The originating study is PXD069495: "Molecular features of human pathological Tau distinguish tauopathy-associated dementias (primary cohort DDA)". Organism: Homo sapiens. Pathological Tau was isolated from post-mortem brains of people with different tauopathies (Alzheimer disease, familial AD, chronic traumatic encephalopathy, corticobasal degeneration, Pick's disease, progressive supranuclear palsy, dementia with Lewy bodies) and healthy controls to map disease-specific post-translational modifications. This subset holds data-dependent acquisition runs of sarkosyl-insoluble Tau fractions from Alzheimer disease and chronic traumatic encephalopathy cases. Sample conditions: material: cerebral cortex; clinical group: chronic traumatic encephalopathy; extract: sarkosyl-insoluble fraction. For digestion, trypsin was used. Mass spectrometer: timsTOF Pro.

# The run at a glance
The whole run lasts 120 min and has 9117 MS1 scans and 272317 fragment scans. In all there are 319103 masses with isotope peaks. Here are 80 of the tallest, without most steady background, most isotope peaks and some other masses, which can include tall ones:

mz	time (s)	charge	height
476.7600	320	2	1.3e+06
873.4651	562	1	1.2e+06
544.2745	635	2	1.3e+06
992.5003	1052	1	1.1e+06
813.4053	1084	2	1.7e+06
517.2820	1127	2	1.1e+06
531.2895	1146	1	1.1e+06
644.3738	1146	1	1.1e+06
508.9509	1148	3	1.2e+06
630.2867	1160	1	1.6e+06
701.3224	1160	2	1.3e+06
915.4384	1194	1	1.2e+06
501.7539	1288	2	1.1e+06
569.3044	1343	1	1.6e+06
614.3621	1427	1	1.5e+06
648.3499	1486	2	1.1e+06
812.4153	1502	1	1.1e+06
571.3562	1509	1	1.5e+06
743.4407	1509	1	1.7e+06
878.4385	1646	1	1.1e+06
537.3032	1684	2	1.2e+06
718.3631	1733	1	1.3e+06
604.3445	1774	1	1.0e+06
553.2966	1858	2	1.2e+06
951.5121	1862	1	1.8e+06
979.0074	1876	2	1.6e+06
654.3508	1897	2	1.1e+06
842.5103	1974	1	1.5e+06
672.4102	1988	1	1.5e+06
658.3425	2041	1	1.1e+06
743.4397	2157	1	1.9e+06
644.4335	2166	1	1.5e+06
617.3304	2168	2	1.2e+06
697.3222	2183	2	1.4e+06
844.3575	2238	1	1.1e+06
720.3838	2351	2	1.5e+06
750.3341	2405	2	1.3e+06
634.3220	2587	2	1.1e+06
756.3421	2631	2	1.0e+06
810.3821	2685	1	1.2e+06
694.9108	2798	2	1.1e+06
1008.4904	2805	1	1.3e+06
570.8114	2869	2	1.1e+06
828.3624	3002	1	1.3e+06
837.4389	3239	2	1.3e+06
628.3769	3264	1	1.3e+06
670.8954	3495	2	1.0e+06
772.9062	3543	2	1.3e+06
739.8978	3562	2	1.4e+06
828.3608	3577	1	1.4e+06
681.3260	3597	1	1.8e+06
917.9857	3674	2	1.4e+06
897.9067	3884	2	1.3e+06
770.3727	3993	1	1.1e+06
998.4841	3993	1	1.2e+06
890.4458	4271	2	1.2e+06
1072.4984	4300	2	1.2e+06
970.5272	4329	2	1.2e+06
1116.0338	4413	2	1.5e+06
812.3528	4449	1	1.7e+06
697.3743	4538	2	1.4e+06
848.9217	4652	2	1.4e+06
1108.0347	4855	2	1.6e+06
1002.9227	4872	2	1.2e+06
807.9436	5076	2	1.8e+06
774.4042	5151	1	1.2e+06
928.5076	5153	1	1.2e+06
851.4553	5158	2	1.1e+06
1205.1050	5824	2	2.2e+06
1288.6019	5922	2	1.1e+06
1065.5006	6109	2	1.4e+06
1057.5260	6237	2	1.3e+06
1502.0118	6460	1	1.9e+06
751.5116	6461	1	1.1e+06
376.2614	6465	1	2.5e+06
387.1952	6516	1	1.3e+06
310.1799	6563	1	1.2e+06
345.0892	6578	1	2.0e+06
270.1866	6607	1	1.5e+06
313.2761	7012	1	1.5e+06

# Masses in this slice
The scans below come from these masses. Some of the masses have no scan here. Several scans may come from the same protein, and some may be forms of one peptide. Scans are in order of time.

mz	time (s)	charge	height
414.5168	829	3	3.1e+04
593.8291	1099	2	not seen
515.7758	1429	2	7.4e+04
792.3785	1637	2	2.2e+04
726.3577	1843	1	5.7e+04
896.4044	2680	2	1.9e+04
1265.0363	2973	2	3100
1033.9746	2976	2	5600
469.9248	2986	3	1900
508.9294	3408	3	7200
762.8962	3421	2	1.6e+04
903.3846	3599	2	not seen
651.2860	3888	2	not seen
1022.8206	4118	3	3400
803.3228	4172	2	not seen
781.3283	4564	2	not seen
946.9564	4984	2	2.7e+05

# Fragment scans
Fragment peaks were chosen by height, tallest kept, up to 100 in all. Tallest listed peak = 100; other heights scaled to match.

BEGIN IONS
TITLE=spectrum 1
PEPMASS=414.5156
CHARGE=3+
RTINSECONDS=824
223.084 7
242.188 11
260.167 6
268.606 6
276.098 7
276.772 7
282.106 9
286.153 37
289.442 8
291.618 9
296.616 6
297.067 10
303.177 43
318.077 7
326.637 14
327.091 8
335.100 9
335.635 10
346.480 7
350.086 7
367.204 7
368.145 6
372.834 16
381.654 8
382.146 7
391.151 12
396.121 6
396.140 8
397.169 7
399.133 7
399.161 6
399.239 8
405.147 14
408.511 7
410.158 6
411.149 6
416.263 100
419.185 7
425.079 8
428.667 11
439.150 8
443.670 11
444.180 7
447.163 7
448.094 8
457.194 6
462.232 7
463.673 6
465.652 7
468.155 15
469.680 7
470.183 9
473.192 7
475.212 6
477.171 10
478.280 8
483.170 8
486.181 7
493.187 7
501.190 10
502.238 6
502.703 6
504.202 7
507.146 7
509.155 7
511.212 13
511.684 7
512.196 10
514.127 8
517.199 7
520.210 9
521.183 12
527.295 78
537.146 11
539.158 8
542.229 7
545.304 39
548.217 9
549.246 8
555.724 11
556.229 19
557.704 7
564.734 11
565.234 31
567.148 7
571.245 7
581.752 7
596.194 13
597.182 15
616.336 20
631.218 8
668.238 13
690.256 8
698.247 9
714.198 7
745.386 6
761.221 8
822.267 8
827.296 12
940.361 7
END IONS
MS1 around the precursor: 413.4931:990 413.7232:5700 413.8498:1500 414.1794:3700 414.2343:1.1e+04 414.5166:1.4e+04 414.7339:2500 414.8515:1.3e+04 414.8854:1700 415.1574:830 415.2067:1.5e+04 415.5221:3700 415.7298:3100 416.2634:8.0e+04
Rank 1: LKDSEAELQR and an iron(III) ion in place of three protons (+52.911 Da), position not fixed by the fragments
Confidence: fairly high
Other candidates: -
Source protein: Septin-7 (SEPTIN7, Q16181)
Fragment assignments:
m/z 242.188: b2
m/z 286.153: y2-NH3
m/z 303.177: y2
m/z 399.239: y3-NH3
m/z 408.511: p-H2O+++
m/z 416.263: y3
m/z 470.183: b8++
m/z 527.295: y4-H2O
m/z 545.304: y4
m/z 555.724: y9-H2O++
m/z 564.734: y9++
m/z 616.336: y5
m/z 745.386: y6

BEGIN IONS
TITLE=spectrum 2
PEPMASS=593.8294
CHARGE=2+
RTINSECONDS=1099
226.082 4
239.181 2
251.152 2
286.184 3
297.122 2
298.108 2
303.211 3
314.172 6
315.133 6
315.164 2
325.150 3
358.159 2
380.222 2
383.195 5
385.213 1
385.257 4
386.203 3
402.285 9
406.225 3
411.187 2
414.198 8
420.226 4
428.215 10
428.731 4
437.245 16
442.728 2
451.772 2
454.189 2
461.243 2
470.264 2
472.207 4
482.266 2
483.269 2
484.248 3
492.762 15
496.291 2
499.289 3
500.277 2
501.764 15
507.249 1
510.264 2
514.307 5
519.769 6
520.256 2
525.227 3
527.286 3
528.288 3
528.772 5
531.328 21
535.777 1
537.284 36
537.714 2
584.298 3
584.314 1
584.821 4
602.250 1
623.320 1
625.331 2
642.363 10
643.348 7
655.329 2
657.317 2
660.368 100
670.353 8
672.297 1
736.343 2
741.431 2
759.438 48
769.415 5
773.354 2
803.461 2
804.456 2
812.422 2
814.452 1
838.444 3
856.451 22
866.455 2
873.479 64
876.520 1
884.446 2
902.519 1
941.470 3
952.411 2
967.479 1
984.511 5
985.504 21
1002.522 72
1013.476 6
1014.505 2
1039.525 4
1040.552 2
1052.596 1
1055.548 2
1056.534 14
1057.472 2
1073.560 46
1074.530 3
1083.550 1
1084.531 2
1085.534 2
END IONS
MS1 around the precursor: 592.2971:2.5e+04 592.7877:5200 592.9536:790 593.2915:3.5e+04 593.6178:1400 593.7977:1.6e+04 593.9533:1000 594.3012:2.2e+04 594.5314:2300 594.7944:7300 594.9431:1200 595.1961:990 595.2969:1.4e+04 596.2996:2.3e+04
Rank 1: IAENVEEVKR
Confidence: high
Other candidates: -
Source protein: Syntaxin-1A (STX1A, Q16623)
Fragment assignments:
m/z 286.184: y2-NH3
m/z 297.122: internal-AEN-H2O
m/z 303.211: y2
m/z 314.172: b3
m/z 315.133: internal-AEN
m/z 358.159: internal-VEE
m/z 380.222: y6++
m/z 385.257: y3-NH3
m/z 402.285: y3
m/z 411.187: b4-NH3
m/z 414.198: internal-AENV
m/z 428.215: b4
m/z 428.731: y7-NH3++
m/z 437.245: y7++
m/z 472.207: internal-ENVE
m/z 492.762: y8-H2O++
m/z 499.289: a5
m/z 501.764: y8++
m/z 527.286: b5
m/z 528.772: y9-NH3++
m/z 531.328: y4
m/z 537.284: y9++
m/z 584.821: p-H2O++
m/z 642.363: y5-H2O
m/z 643.348: y5-NH3
m/z 660.368: y5
m/z 741.431: y6-H2O
m/z 759.438: y6
m/z 856.451: y7-NH3
m/z 873.479: y7
m/z 884.446: b8
m/z 984.511: y8-H2O
m/z 985.504: y8-NH3
m/z 1002.522: y8
m/z 1055.548: y9-H2O
m/z 1056.534: y9-NH3
m/z 1073.560: y9

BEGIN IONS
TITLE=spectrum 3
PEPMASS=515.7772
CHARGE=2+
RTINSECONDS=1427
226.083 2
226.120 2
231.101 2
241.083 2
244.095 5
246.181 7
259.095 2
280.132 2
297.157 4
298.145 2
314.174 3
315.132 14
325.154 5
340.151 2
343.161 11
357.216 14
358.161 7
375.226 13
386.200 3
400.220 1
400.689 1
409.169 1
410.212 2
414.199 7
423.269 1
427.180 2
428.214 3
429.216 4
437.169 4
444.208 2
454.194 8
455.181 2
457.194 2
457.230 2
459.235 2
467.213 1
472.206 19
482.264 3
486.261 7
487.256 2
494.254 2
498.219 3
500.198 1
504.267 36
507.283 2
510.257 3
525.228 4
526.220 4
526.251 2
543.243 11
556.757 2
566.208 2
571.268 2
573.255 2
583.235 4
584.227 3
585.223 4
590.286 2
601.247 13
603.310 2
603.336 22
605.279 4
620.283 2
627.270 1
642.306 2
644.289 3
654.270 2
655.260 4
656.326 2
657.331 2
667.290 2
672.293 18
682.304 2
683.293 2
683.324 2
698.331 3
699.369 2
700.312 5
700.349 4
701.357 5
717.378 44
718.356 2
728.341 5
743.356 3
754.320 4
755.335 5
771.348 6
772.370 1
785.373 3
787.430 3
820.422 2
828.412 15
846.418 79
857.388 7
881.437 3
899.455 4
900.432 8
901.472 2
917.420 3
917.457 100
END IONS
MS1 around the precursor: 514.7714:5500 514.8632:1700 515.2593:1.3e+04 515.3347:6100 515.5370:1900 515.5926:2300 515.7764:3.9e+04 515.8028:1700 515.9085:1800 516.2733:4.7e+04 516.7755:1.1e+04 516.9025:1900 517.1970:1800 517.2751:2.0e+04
Compared with scan 2, this peptide measures about 156.10 Da lighter. The peaks in common include scan 2's b3 and b4. Moved by the same mass: that scan's y3 to 246.181 (y2 here), y4 to 375.226 (y3 here), y5 to 504.267 (y4 here), y6 to 603.336 (y5 here), y7 to 717.378 (y6 here).
Rank 1: IAENVEEVK
Confidence: high
Other candidates: -
Source protein: Syntaxin-1A (STX1A, Q16623)
Fragment assignments:
m/z 226.083: internal-EN-H2O
m/z 241.083: internal-EE-H2O
m/z 244.095: internal-EN
m/z 246.181: y2
m/z 259.095: internal-EE
m/z 314.174: b3
m/z 315.132: internal-AEN
m/z 325.154: internal-ENV-H2O
m/z 340.151: internal-VEE-H2O
m/z 343.161: internal-ENV
m/z 357.216: y3-H2O
m/z 358.161: internal-VEE
m/z 375.226: y3
m/z 400.220: a4
m/z 414.199: internal-AENV
m/z 428.214: b4
m/z 457.230: internal-VEEV
m/z 459.235: y8++
m/z 472.206: internal-ENVE
m/z 486.261: y4-H2O
m/z 504.267: y4
m/z 510.257: b5-NH3
m/z 603.336: y5
m/z 656.326: b6
m/z 699.369: y6-H2O
m/z 700.349: y6-NH3
m/z 717.378: y6
m/z 785.373: b7
m/z 828.412: y7-H2O
m/z 846.418: y7
m/z 899.455: y8-H2O
m/z 900.432: y8-NH3
m/z 917.457: y8

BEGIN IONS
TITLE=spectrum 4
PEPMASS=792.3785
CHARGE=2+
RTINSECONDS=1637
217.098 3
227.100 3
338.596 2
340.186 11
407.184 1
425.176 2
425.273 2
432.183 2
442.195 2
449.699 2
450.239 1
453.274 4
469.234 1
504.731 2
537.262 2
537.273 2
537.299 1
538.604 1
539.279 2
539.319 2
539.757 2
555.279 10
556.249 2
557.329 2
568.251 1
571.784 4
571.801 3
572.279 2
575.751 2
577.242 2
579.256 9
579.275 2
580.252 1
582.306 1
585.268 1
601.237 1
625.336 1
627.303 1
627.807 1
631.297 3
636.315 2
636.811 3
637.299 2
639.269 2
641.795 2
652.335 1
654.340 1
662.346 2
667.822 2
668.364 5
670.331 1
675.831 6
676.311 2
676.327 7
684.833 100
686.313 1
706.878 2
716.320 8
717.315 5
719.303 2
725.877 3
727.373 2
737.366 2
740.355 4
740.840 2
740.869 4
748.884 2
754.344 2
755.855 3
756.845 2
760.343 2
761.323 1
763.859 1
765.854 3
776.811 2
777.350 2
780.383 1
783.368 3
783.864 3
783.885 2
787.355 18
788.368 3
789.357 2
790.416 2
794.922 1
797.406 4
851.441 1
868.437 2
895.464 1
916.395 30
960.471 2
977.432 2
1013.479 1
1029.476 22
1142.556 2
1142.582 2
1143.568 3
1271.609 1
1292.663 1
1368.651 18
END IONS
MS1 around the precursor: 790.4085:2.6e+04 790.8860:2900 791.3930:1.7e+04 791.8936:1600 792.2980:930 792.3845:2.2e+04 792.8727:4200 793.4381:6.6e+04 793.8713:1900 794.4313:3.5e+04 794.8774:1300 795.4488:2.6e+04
Rank 1: SQPELIEAHTC(+71.04)ER
Confidence: high
Other candidates: -
Source protein: Tubulin-specific chaperone D (TBCD, Q9BTW9)
Fragment assignments:
m/z 340.186: internal-PEL
m/z 442.195: b4
m/z 449.699: y7-H2O++
m/z 453.274: internal-PELI
m/z 537.262: b5-H2O
m/z 555.279: b5
m/z 571.784: y9++
m/z 579.256: y4
m/z 627.303: y10-H2O++
m/z 627.807: y10-H2O++ isotope
m/z 636.315: y10++
m/z 636.811: y10++ isotope
m/z 668.364: b6
m/z 675.831: y11-H2O++
m/z 676.327: y11-NH3++
m/z 684.833: y11++
m/z 716.320: y5
m/z 740.355: y12-NH3++
m/z 780.383: b7-NH3
m/z 783.368: p-H2O++
m/z 783.864: p-NH3++
m/z 787.355: y6
m/z 797.406: b7
m/z 868.437: b8
m/z 916.395: y7
m/z 1029.476: y8
m/z 1142.556: y9
m/z 1143.568: y9 isotope
m/z 1271.609: y10
m/z 1368.651: y11

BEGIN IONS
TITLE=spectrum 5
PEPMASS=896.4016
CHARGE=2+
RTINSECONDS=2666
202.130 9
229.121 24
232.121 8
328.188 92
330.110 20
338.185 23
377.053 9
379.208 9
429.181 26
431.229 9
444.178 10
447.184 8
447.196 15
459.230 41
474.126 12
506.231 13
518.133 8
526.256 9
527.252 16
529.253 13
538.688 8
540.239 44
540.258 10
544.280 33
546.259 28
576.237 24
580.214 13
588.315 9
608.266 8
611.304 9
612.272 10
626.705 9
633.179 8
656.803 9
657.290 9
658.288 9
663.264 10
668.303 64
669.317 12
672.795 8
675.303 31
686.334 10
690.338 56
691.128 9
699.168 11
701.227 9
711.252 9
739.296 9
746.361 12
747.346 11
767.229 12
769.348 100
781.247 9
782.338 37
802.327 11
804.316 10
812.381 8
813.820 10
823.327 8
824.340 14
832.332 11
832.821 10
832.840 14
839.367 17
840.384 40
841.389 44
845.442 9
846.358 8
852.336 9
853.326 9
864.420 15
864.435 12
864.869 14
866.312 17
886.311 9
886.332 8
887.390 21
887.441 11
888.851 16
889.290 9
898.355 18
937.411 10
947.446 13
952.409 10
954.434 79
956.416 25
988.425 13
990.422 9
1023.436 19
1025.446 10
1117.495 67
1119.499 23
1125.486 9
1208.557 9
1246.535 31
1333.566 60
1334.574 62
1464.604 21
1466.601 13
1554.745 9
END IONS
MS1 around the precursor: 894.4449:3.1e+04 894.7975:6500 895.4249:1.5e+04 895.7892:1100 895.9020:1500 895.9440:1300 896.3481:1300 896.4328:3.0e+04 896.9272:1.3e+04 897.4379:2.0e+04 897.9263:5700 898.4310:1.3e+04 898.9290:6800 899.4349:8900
Rank 1: VEVMSEYNATQSDYR
Confidence: high
Other candidates: -
Source protein: Syntaxin-1A (STX1A, Q16623)
Fragment assignments:
m/z 229.121: b2
m/z 328.188: b3
m/z 338.185: y2
m/z 431.229: a4
m/z 459.230: b4
m/z 540.239: y4
m/z 546.259: b5
m/z 657.290: b6-H2O
m/z 658.288: y11-H2O++
m/z 668.303: y5
m/z 675.303: b6
m/z 769.348: y6
m/z 782.338: y13++
m/z 840.384: y7
m/z 887.390: p-H2O++
m/z 937.411: y8-NH3
m/z 952.409: b8
m/z 954.434: y8
m/z 1023.436: b9
m/z 1117.495: y9
m/z 1246.535: y10
m/z 1333.566: y11
m/z 1334.574: y11 isotope
m/z 1464.604: y12

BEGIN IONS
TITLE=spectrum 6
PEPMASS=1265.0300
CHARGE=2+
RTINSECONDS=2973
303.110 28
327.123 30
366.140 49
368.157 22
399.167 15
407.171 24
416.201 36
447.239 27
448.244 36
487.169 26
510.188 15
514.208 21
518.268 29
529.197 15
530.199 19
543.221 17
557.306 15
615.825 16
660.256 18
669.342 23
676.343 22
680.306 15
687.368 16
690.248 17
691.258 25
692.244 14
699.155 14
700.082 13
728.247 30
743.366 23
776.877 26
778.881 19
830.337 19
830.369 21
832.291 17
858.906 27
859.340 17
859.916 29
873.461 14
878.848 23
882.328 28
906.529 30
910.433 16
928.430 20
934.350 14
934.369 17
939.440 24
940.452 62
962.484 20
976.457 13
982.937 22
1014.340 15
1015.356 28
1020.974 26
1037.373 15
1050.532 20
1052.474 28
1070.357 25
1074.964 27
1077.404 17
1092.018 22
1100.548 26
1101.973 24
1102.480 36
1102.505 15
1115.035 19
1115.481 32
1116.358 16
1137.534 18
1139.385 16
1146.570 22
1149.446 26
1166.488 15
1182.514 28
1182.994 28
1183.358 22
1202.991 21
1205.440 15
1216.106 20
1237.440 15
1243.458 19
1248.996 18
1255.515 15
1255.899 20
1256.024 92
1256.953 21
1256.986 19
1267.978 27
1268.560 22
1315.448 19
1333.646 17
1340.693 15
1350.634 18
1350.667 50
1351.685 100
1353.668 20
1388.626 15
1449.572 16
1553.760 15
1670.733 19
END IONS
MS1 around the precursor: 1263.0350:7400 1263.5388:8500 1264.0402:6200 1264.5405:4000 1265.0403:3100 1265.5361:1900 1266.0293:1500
Rank 1: QC(+71.04)LEDSDAGASNEYDSSPAAWNK
Confidence: low
Other candidates: -
Source protein: ATP-dependent DNA helicase Q1 (RECQL, P46063), if the peptide is right
Fragment assignments:
m/z 303.110: b2
m/z 399.167: b3-NH3
m/z 416.201: b3
m/z 447.239: y3
m/z 518.268: y4
m/z 660.256: b5
m/z 669.342: y6-NH3
m/z 1256.024: p-H2O++

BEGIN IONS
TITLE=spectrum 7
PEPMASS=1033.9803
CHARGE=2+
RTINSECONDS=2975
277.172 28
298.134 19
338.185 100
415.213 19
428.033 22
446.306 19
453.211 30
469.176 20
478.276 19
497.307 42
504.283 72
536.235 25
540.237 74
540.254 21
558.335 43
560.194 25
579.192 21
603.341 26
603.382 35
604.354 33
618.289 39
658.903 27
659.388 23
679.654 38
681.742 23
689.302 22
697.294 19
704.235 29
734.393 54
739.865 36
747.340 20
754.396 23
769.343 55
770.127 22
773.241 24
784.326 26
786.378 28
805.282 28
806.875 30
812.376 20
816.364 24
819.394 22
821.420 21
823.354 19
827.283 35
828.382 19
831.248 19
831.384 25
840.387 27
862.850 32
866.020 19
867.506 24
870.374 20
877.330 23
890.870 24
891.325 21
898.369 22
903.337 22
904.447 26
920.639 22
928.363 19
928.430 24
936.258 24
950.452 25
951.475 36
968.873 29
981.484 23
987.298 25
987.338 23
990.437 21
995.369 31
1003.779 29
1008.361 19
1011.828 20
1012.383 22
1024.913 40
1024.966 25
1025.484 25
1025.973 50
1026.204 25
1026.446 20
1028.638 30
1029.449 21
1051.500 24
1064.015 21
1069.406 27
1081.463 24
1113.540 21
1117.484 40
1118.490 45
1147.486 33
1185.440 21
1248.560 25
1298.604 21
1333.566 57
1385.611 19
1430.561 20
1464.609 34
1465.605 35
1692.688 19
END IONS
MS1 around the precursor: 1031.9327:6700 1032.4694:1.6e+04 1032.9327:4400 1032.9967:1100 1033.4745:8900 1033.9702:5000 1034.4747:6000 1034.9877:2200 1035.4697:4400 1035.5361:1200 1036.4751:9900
Relative to scan 5, the neutral mass is about 275.16 Da heavier. The peaks in common include scan 5's y2, y4, y6, y7, y9, y11 and y12. Moved by the same mass: scan 5's b2 to 504.283 (b4 here), b3 to 603.341 (b5 here), b4 to 734.393 (b6 here), b5 to 821.420 (b7 here), b6 to 950.452 (b8 here).
Rank 1: KFVEVMSEYNATQSDYR
Confidence: high
Other candidates: -
Source protein: Syntaxin-1A (STX1A, Q16623)
Fragment assignments:
m/z 338.185: y2
m/z 453.211: y3
m/z 504.283: b4
m/z 540.237: y4
m/z 603.341: b5
m/z 734.393: b6
m/z 769.343: y6
m/z 821.420: b7
m/z 823.354: y7-NH3
m/z 840.387: y7
m/z 950.452: b8
m/z 1024.966: p-H2O++
m/z 1025.484: p-NH3++
m/z 1113.540: b9
m/z 1117.484: y9
m/z 1118.490: y9 isotope
m/z 1298.604: b11
m/z 1333.566: y11
m/z 1464.609: y12
m/z 1465.605: y12 isotope
m/z 1692.688: y14

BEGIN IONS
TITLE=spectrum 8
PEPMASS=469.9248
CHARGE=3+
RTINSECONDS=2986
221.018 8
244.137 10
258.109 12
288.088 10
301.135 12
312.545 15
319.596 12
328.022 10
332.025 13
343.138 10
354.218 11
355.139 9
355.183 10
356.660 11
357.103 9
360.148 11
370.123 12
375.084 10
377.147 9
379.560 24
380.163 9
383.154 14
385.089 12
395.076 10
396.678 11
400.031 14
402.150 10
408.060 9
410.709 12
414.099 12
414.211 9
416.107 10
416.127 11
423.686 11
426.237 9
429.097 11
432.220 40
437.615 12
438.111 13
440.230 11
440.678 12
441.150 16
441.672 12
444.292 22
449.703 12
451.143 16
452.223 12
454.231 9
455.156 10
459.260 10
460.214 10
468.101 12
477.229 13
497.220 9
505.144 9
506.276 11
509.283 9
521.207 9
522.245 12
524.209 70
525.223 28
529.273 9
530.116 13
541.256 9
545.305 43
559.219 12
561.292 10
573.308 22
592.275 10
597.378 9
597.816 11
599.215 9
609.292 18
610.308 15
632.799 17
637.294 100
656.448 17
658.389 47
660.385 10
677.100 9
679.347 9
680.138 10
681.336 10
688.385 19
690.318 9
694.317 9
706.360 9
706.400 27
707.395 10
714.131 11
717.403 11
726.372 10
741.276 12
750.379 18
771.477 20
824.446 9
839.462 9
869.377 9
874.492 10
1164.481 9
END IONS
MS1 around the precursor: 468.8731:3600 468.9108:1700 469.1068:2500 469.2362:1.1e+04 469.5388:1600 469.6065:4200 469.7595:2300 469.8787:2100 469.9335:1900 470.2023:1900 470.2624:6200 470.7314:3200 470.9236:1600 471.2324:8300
Rank 1: HQEELLLLEQR
Confidence: high
Other candidates: -
Source protein: Coiled-coil domain-containing protein 177 (CCDC177, Q9NQR7)
Fragment assignments:
m/z 414.211: y3-H2O
m/z 432.220: y3
m/z 524.209: b4
m/z 545.305: y4
m/z 637.294: b5
m/z 658.389: y5
m/z 750.379: b6
m/z 771.477: y6

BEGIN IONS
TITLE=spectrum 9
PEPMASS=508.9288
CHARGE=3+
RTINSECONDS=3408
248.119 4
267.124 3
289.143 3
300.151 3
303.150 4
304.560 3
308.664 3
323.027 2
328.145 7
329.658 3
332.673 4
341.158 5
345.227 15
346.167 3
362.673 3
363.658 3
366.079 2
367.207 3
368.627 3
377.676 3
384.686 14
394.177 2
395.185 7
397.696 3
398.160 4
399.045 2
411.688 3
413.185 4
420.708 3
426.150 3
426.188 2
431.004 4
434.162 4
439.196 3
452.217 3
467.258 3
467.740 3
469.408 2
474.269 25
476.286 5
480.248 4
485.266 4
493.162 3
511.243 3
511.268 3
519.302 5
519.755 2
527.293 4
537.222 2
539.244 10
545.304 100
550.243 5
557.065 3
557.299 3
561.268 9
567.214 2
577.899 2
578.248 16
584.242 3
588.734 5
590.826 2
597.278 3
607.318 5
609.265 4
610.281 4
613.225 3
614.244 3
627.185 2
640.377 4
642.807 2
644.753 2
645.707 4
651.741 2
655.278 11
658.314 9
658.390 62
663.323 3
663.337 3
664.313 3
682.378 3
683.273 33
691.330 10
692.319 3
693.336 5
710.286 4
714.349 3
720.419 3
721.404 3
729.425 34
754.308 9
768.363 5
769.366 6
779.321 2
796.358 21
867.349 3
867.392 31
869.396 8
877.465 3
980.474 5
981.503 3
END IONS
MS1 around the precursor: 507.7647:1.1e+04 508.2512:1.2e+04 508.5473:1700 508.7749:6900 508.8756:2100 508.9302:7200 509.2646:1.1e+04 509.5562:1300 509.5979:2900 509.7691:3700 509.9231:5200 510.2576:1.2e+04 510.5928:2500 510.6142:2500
Rank 1: AWHGGC(+71.04)LALAELGR
Confidence: high
Other candidates: -
Source protein: Tubulin-specific chaperone D (TBCD, Q9BTW9)
Fragment assignments:
m/z 345.227: y3
m/z 395.185: b3
m/z 474.269: y4
m/z 527.293: y5-H2O
m/z 545.304: y5
m/z 557.299: y11-NH3++
m/z 640.377: y6-H2O
m/z 655.278: a6
m/z 658.390: y6
m/z 683.273: b6
m/z 729.425: y7
m/z 768.363: a7
m/z 796.358: b7
m/z 867.392: b8
m/z 980.474: b9

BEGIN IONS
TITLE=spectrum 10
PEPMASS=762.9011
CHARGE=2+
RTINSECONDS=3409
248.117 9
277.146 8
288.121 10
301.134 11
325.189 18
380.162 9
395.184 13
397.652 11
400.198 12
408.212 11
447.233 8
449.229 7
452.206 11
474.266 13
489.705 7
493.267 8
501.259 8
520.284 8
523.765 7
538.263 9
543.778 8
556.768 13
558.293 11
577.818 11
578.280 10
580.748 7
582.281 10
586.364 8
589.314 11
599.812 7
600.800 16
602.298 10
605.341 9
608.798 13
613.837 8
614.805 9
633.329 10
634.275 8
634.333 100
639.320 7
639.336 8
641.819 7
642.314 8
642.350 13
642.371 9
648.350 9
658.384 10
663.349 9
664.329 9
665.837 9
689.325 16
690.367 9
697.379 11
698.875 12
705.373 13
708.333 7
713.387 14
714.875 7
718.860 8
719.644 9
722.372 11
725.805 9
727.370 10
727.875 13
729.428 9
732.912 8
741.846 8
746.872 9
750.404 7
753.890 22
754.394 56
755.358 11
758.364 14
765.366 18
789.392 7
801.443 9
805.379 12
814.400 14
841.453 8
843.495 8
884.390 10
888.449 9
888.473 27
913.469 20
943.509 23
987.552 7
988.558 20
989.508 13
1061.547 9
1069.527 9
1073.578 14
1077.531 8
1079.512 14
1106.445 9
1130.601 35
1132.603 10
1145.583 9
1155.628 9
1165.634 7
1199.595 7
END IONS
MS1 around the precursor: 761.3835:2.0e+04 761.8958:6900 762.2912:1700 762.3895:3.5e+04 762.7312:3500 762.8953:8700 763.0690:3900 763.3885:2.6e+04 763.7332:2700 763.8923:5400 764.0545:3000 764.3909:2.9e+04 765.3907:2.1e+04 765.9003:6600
The same neutral mass as scan 9, in a different charge state and at about the same time. Shared peaks include scan 9's b3, y4, y6 and y7.
Rank 1: AWHGGC(+71.04)LALAELGR
Confidence: fairly high
Other candidates: -
Source protein: Tubulin-specific chaperone D (TBCD, Q9BTW9)
Fragment assignments:
m/z 395.184: b3
m/z 452.206: b4
m/z 474.266: y4
m/z 634.333: y12++
m/z 658.384: y6
m/z 718.860: y13-NH3++
m/z 727.370: y13++
m/z 727.875: y13++ isotope
m/z 729.428: y7
m/z 753.890: p-H2O++
m/z 1073.578: y10
m/z 1130.601: y11

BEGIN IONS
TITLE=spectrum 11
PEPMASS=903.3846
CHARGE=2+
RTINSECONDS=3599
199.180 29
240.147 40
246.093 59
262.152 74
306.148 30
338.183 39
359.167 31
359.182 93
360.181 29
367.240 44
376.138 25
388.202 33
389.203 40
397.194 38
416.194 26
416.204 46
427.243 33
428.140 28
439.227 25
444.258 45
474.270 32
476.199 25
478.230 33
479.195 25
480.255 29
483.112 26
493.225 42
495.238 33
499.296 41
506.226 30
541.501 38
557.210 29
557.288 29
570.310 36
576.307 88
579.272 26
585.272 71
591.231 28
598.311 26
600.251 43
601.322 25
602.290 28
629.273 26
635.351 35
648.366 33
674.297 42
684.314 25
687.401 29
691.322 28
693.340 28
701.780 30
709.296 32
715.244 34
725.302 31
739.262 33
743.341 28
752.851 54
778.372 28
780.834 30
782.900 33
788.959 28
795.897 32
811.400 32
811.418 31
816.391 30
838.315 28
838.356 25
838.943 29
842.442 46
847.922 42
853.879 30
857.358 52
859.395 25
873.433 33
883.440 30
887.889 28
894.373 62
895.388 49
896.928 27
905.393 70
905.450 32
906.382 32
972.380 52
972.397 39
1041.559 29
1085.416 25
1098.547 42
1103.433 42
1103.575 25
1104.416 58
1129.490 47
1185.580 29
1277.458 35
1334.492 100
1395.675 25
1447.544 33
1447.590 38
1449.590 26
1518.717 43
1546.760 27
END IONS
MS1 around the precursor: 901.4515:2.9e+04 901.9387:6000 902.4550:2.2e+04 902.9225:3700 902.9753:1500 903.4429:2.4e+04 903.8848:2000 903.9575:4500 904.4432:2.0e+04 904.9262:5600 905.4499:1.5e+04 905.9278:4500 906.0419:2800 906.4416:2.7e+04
Rank 1: C(+71.04)ALLGC(+71.04)MDDYTTDSR
Confidence: high
Other candidates: -
Source protein: Tubulin-specific chaperone D (TBCD, Q9BTW9)
Fragment assignments:
m/z 246.093: b2
m/z 262.152: y2
m/z 359.167: y3-H2O
m/z 478.230: y4
m/z 579.272: y5
m/z 725.302: y6-NH3
m/z 780.834: y13++
m/z 857.358: y7
m/z 894.373: p-H2O++
m/z 972.397: y8
m/z 1085.416: y9-H2O
m/z 1103.433: y9
m/z 1277.458: y10
m/z 1334.492: y11
m/z 1447.590: y12

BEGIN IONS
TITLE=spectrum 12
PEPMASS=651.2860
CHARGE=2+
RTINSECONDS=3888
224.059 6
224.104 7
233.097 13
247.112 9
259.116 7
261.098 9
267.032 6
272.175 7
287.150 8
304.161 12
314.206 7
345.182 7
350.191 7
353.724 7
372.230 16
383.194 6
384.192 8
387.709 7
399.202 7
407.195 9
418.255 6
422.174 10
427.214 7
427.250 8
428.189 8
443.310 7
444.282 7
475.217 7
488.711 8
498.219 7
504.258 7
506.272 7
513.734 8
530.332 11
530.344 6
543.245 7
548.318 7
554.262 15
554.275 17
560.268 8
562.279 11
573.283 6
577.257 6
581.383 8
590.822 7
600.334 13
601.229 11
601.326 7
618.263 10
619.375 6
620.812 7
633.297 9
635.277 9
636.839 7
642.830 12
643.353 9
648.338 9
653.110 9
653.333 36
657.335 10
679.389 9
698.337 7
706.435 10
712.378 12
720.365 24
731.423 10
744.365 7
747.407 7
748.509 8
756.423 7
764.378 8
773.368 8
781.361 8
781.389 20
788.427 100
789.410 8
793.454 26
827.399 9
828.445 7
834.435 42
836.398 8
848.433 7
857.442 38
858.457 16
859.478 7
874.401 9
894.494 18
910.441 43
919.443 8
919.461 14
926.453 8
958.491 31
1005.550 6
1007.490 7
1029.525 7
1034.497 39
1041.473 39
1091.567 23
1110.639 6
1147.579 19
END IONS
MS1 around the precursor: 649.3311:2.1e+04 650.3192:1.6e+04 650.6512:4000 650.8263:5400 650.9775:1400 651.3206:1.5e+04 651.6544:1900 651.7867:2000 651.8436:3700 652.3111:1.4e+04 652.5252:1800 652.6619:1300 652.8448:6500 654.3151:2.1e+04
Rank 1: MEMEQVFEMK
Confidence: high
Other candidates: -
Source protein: Septin-7 (SEPTIN7, Q16181)
Fragment assignments:
m/z 233.097: a2
m/z 407.195: y3
m/z 554.262: y4
m/z 653.333: y5
m/z 781.389: y6
m/z 910.441: y7
m/z 1041.473: y8

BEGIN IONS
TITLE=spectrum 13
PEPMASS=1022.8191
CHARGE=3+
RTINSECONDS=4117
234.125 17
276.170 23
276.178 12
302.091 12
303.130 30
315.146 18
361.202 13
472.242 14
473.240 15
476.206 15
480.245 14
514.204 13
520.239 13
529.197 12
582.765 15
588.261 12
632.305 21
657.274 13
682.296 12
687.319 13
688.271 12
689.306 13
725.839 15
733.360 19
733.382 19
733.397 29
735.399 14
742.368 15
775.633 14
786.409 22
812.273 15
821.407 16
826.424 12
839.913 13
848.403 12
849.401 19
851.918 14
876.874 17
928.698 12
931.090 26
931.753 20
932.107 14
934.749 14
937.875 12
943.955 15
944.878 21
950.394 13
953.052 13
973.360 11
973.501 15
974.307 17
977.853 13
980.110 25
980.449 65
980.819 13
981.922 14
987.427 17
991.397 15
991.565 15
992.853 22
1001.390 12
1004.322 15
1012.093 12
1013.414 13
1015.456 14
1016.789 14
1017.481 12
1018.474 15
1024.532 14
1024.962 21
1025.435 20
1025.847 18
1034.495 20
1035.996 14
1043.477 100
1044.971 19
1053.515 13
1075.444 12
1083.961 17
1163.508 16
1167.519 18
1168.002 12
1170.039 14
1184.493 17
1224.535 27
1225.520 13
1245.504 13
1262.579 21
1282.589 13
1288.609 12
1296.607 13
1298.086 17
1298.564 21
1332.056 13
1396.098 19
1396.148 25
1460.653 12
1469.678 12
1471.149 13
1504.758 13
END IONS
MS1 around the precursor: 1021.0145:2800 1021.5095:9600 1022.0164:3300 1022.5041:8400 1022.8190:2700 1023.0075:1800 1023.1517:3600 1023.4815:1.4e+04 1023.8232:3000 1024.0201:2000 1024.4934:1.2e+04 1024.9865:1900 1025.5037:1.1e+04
Rank 1: KFPVFNPATEEELC(+71.04)QVEEGDKEDVDK
Confidence: fairly high
Other candidates: -
Source protein: Aldehyde dehydrogenase 1A1 (ALDH1A1, P00352)
Fragment assignments:
m/z 276.170: b2
m/z 361.202: y3
m/z 588.261: y5-NH3
m/z 687.319: y12-NH3++
m/z 733.382: y6
m/z 733.397: b6
m/z 848.403: y7
m/z 931.090: y24+++
m/z 943.955: b16-NH3++
m/z 980.110: y25+++
m/z 980.449: y25+++ isotope
m/z 1016.789: p-H2O+++
m/z 1163.508: y10
m/z 1167.519: b20++
m/z 1224.535: y21++
m/z 1262.579: y11
m/z 1298.086: y22++
m/z 1396.148: y24++
m/z 1460.653: b25++
m/z 1469.678: y25++

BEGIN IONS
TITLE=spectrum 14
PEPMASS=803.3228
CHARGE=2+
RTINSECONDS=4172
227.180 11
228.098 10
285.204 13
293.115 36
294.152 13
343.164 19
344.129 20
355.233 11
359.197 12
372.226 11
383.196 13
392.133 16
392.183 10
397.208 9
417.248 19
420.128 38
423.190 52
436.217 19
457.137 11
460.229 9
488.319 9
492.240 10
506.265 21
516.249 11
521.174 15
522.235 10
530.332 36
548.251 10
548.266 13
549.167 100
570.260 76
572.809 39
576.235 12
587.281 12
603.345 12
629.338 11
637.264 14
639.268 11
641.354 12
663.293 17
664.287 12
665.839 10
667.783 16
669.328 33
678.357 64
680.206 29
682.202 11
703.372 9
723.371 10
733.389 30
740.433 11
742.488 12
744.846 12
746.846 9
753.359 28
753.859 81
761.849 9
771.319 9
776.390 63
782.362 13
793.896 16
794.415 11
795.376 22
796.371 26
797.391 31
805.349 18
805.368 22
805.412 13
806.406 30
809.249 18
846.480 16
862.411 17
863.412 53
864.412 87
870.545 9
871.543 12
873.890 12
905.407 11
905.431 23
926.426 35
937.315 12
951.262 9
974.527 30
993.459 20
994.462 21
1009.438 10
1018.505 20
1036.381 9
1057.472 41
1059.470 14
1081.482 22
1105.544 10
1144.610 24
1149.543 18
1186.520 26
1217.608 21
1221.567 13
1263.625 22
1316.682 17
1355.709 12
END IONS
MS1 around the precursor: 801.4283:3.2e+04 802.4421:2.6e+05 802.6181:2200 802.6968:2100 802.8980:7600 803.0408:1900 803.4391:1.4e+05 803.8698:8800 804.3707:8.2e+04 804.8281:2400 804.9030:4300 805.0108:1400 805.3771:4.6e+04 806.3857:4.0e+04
Rank 1: (+27.99)-MEMEMEQVFEM(+15.99)K
Confidence: fairly high
Other candidates: -
Source protein: Septin-7 (SEPTIN7, Q16181)
Fragment assignments:
m/z 294.152: y2
m/z 392.133: a3
m/z 420.128: b3
m/z 423.190: y3
m/z 506.265: y4-CH4SO
m/z 521.174: a4
m/z 549.167: b4
m/z 570.260: y4
m/z 669.328: y5
m/z 680.206: b5
m/z 733.389: y6-CH4SO
m/z 771.319: p-CH4SO++
m/z 797.391: y6
m/z 809.249: b6
m/z 926.426: y7
m/z 937.315: b7
m/z 1036.381: b8
m/z 1057.472: y8
m/z 1186.520: y9

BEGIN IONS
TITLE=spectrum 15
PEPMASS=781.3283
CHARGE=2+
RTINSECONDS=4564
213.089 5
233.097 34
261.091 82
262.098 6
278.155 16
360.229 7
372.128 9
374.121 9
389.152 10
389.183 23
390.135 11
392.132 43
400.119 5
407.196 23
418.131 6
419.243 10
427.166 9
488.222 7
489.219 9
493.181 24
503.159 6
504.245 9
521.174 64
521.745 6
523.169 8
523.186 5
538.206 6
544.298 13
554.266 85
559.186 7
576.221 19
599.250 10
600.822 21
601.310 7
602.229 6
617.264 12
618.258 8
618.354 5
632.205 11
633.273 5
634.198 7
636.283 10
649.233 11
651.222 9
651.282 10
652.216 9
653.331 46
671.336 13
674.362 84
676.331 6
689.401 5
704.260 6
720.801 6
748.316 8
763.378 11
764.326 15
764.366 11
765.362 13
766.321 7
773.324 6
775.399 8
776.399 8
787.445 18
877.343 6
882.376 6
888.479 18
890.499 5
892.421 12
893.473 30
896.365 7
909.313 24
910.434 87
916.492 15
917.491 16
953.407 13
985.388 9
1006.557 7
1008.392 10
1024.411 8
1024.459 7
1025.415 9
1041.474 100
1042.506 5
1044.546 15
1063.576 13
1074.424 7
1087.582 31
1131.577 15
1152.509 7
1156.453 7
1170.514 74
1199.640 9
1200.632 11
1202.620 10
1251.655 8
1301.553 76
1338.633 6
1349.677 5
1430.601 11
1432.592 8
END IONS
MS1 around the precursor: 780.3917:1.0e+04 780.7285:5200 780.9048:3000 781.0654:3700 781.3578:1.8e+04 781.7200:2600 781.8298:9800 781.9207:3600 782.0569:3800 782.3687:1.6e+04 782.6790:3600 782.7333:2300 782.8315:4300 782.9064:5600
Compared with scan 12, this peptide measures about 260.08 Da heavier. The peaks in common include that scan's y3, y4, y5, y7 and y8.
Rank 1: MEMEMEQVFEMK
Confidence: high
Other candidates: -
Source protein: Septin-7 (SEPTIN7, Q16181)
Fragment assignments:
m/z 233.097: a2
m/z 261.091: b2
m/z 278.155: y2
m/z 374.121: b3-H2O
m/z 389.152: internal-MEQ
m/z 389.183: y3-H2O
m/z 390.135: internal-EME
m/z 392.132: b3
m/z 407.196: y3
m/z 488.222: internal-MEQV
m/z 493.181: a4
m/z 503.159: b4-H2O
m/z 504.245: internal-EQVF
m/z 521.174: b4
m/z 554.266: y4
m/z 634.198: b5-H2O
m/z 651.282: y10++
m/z 652.216: b5
m/z 653.331: y5
m/z 763.378: y6-H2O
m/z 764.366: y6-NH3
m/z 892.421: y7-H2O
m/z 909.313: b7
m/z 910.434: y7
m/z 1008.392: b8
m/z 1024.459: y8-NH3
m/z 1041.474: y8
m/z 1152.509: y9-H2O
m/z 1170.514: y9
m/z 1301.553: y10
m/z 1430.601: y11

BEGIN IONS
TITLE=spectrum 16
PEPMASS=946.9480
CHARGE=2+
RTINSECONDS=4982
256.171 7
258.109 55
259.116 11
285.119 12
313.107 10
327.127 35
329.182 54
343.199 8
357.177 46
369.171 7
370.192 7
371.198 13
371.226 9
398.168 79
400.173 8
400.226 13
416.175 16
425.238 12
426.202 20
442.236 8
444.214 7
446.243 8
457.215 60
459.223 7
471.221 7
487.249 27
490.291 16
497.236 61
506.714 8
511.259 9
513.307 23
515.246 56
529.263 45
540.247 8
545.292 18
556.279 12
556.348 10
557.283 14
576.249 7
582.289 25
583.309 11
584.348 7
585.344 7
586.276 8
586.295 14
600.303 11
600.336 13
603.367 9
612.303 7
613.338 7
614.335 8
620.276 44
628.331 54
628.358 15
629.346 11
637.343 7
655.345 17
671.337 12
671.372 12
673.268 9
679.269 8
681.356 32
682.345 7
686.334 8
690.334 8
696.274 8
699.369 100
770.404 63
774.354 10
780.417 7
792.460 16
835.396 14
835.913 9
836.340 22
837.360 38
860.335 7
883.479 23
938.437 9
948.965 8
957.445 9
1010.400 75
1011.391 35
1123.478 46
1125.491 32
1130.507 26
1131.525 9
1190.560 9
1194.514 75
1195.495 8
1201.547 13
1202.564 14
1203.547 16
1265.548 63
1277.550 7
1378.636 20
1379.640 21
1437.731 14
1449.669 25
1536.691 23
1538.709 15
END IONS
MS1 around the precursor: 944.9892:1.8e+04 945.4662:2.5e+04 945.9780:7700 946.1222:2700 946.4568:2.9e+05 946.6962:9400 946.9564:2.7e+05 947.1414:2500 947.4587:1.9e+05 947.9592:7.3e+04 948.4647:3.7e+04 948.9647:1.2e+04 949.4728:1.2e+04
Rank 1: DAAVSALAALC(+71.04)SEYYM(+15.99)K
Confidence: high
Other candidates: -
Source protein: Tubulin-specific chaperone D (TBCD, Q9BTW9)
Fragment assignments:
m/z 258.109: b3
m/z 329.182: a4
m/z 343.199: internal-SALA
m/z 357.177: b4
m/z 371.226: internal-VSAL
m/z 426.202: b5-H2O
m/z 444.214: b5
m/z 457.215: y3
m/z 487.249: a6
m/z 497.236: b6-H2O
m/z 515.246: b6
m/z 556.279: y4-CH4SO
m/z 600.336: a7
m/z 620.276: y4
m/z 628.331: b7
m/z 671.372: a8
m/z 681.356: b8-H2O
m/z 699.369: b8
m/z 770.404: b9
m/z 836.340: y6
m/z 883.479: b10
m/z 938.437: p-NH3++
m/z 1010.400: y7
m/z 1123.478: y8
m/z 1194.514: y9
m/z 1265.548: y10
m/z 1378.636: y11
m/z 1379.640: y11 isotope
m/z 1449.669: y12
m/z 1536.691: y13

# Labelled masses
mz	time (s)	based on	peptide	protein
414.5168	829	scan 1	LKDSEAELQR with an iron(III) ion in place of three protons (+52.911 Da) (unlocalised)	SEPTIN7
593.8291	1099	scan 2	IAENVEEVKR	STX1A
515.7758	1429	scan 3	IAENVEEVK	STX1A
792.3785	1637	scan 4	SQPELIEAHTC(+71.04)ER	TBCD
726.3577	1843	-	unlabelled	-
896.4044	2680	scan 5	VEVMSEYNATQSDYR	STX1A
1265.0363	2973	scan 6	QC(+71.04)LEDSDAGASNEYDSSPAAWNK (uncertain)	RECQL, if the peptide is right
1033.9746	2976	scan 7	KFVEVMSEYNATQSDYR	STX1A
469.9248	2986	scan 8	HQEELLLLEQR	CCDC177
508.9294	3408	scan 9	AWHGGC(+71.04)LALAELGR	TBCD
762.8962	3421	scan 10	AWHGGC(+71.04)LALAELGR	TBCD
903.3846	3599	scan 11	C(+71.04)ALLGC(+71.04)MDDYTTDSR	TBCD
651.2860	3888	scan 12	MEMEQVFEMK	SEPTIN7
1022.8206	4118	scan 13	KFPVFNPATEEELC(+71.04)QVEEGDKEDVDK	ALDH1A1
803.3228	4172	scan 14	(+27.99)-MEMEMEQVFEM(+15.99)K	SEPTIN7
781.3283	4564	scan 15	MEMEMEQVFEMK	SEPTIN7
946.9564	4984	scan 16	DAAVSALAALC(+71.04)SEYYM(+15.99)K	TBCD

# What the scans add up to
- Scans 1, 12, 14 and 15: 3 peptides of Septin-7 (SEPTIN7, Q16181). These scans cover residues 353-364 and 372-381 of its 437 residues.
- Scans 2, 3, 5 and 7: 4 peptides of Syntaxin-1A (STX1A, Q16623). These scans cover residues 47-56 and 126-142 of its 288 residues.
- Scans 4, 9, 10, 11 and 16: 4 peptides of Tubulin-specific chaperone D (TBCD, Q9BTW9). These scans cover residues 415-428, 727-743, 850-864 and 889-901 of its 1192 residues.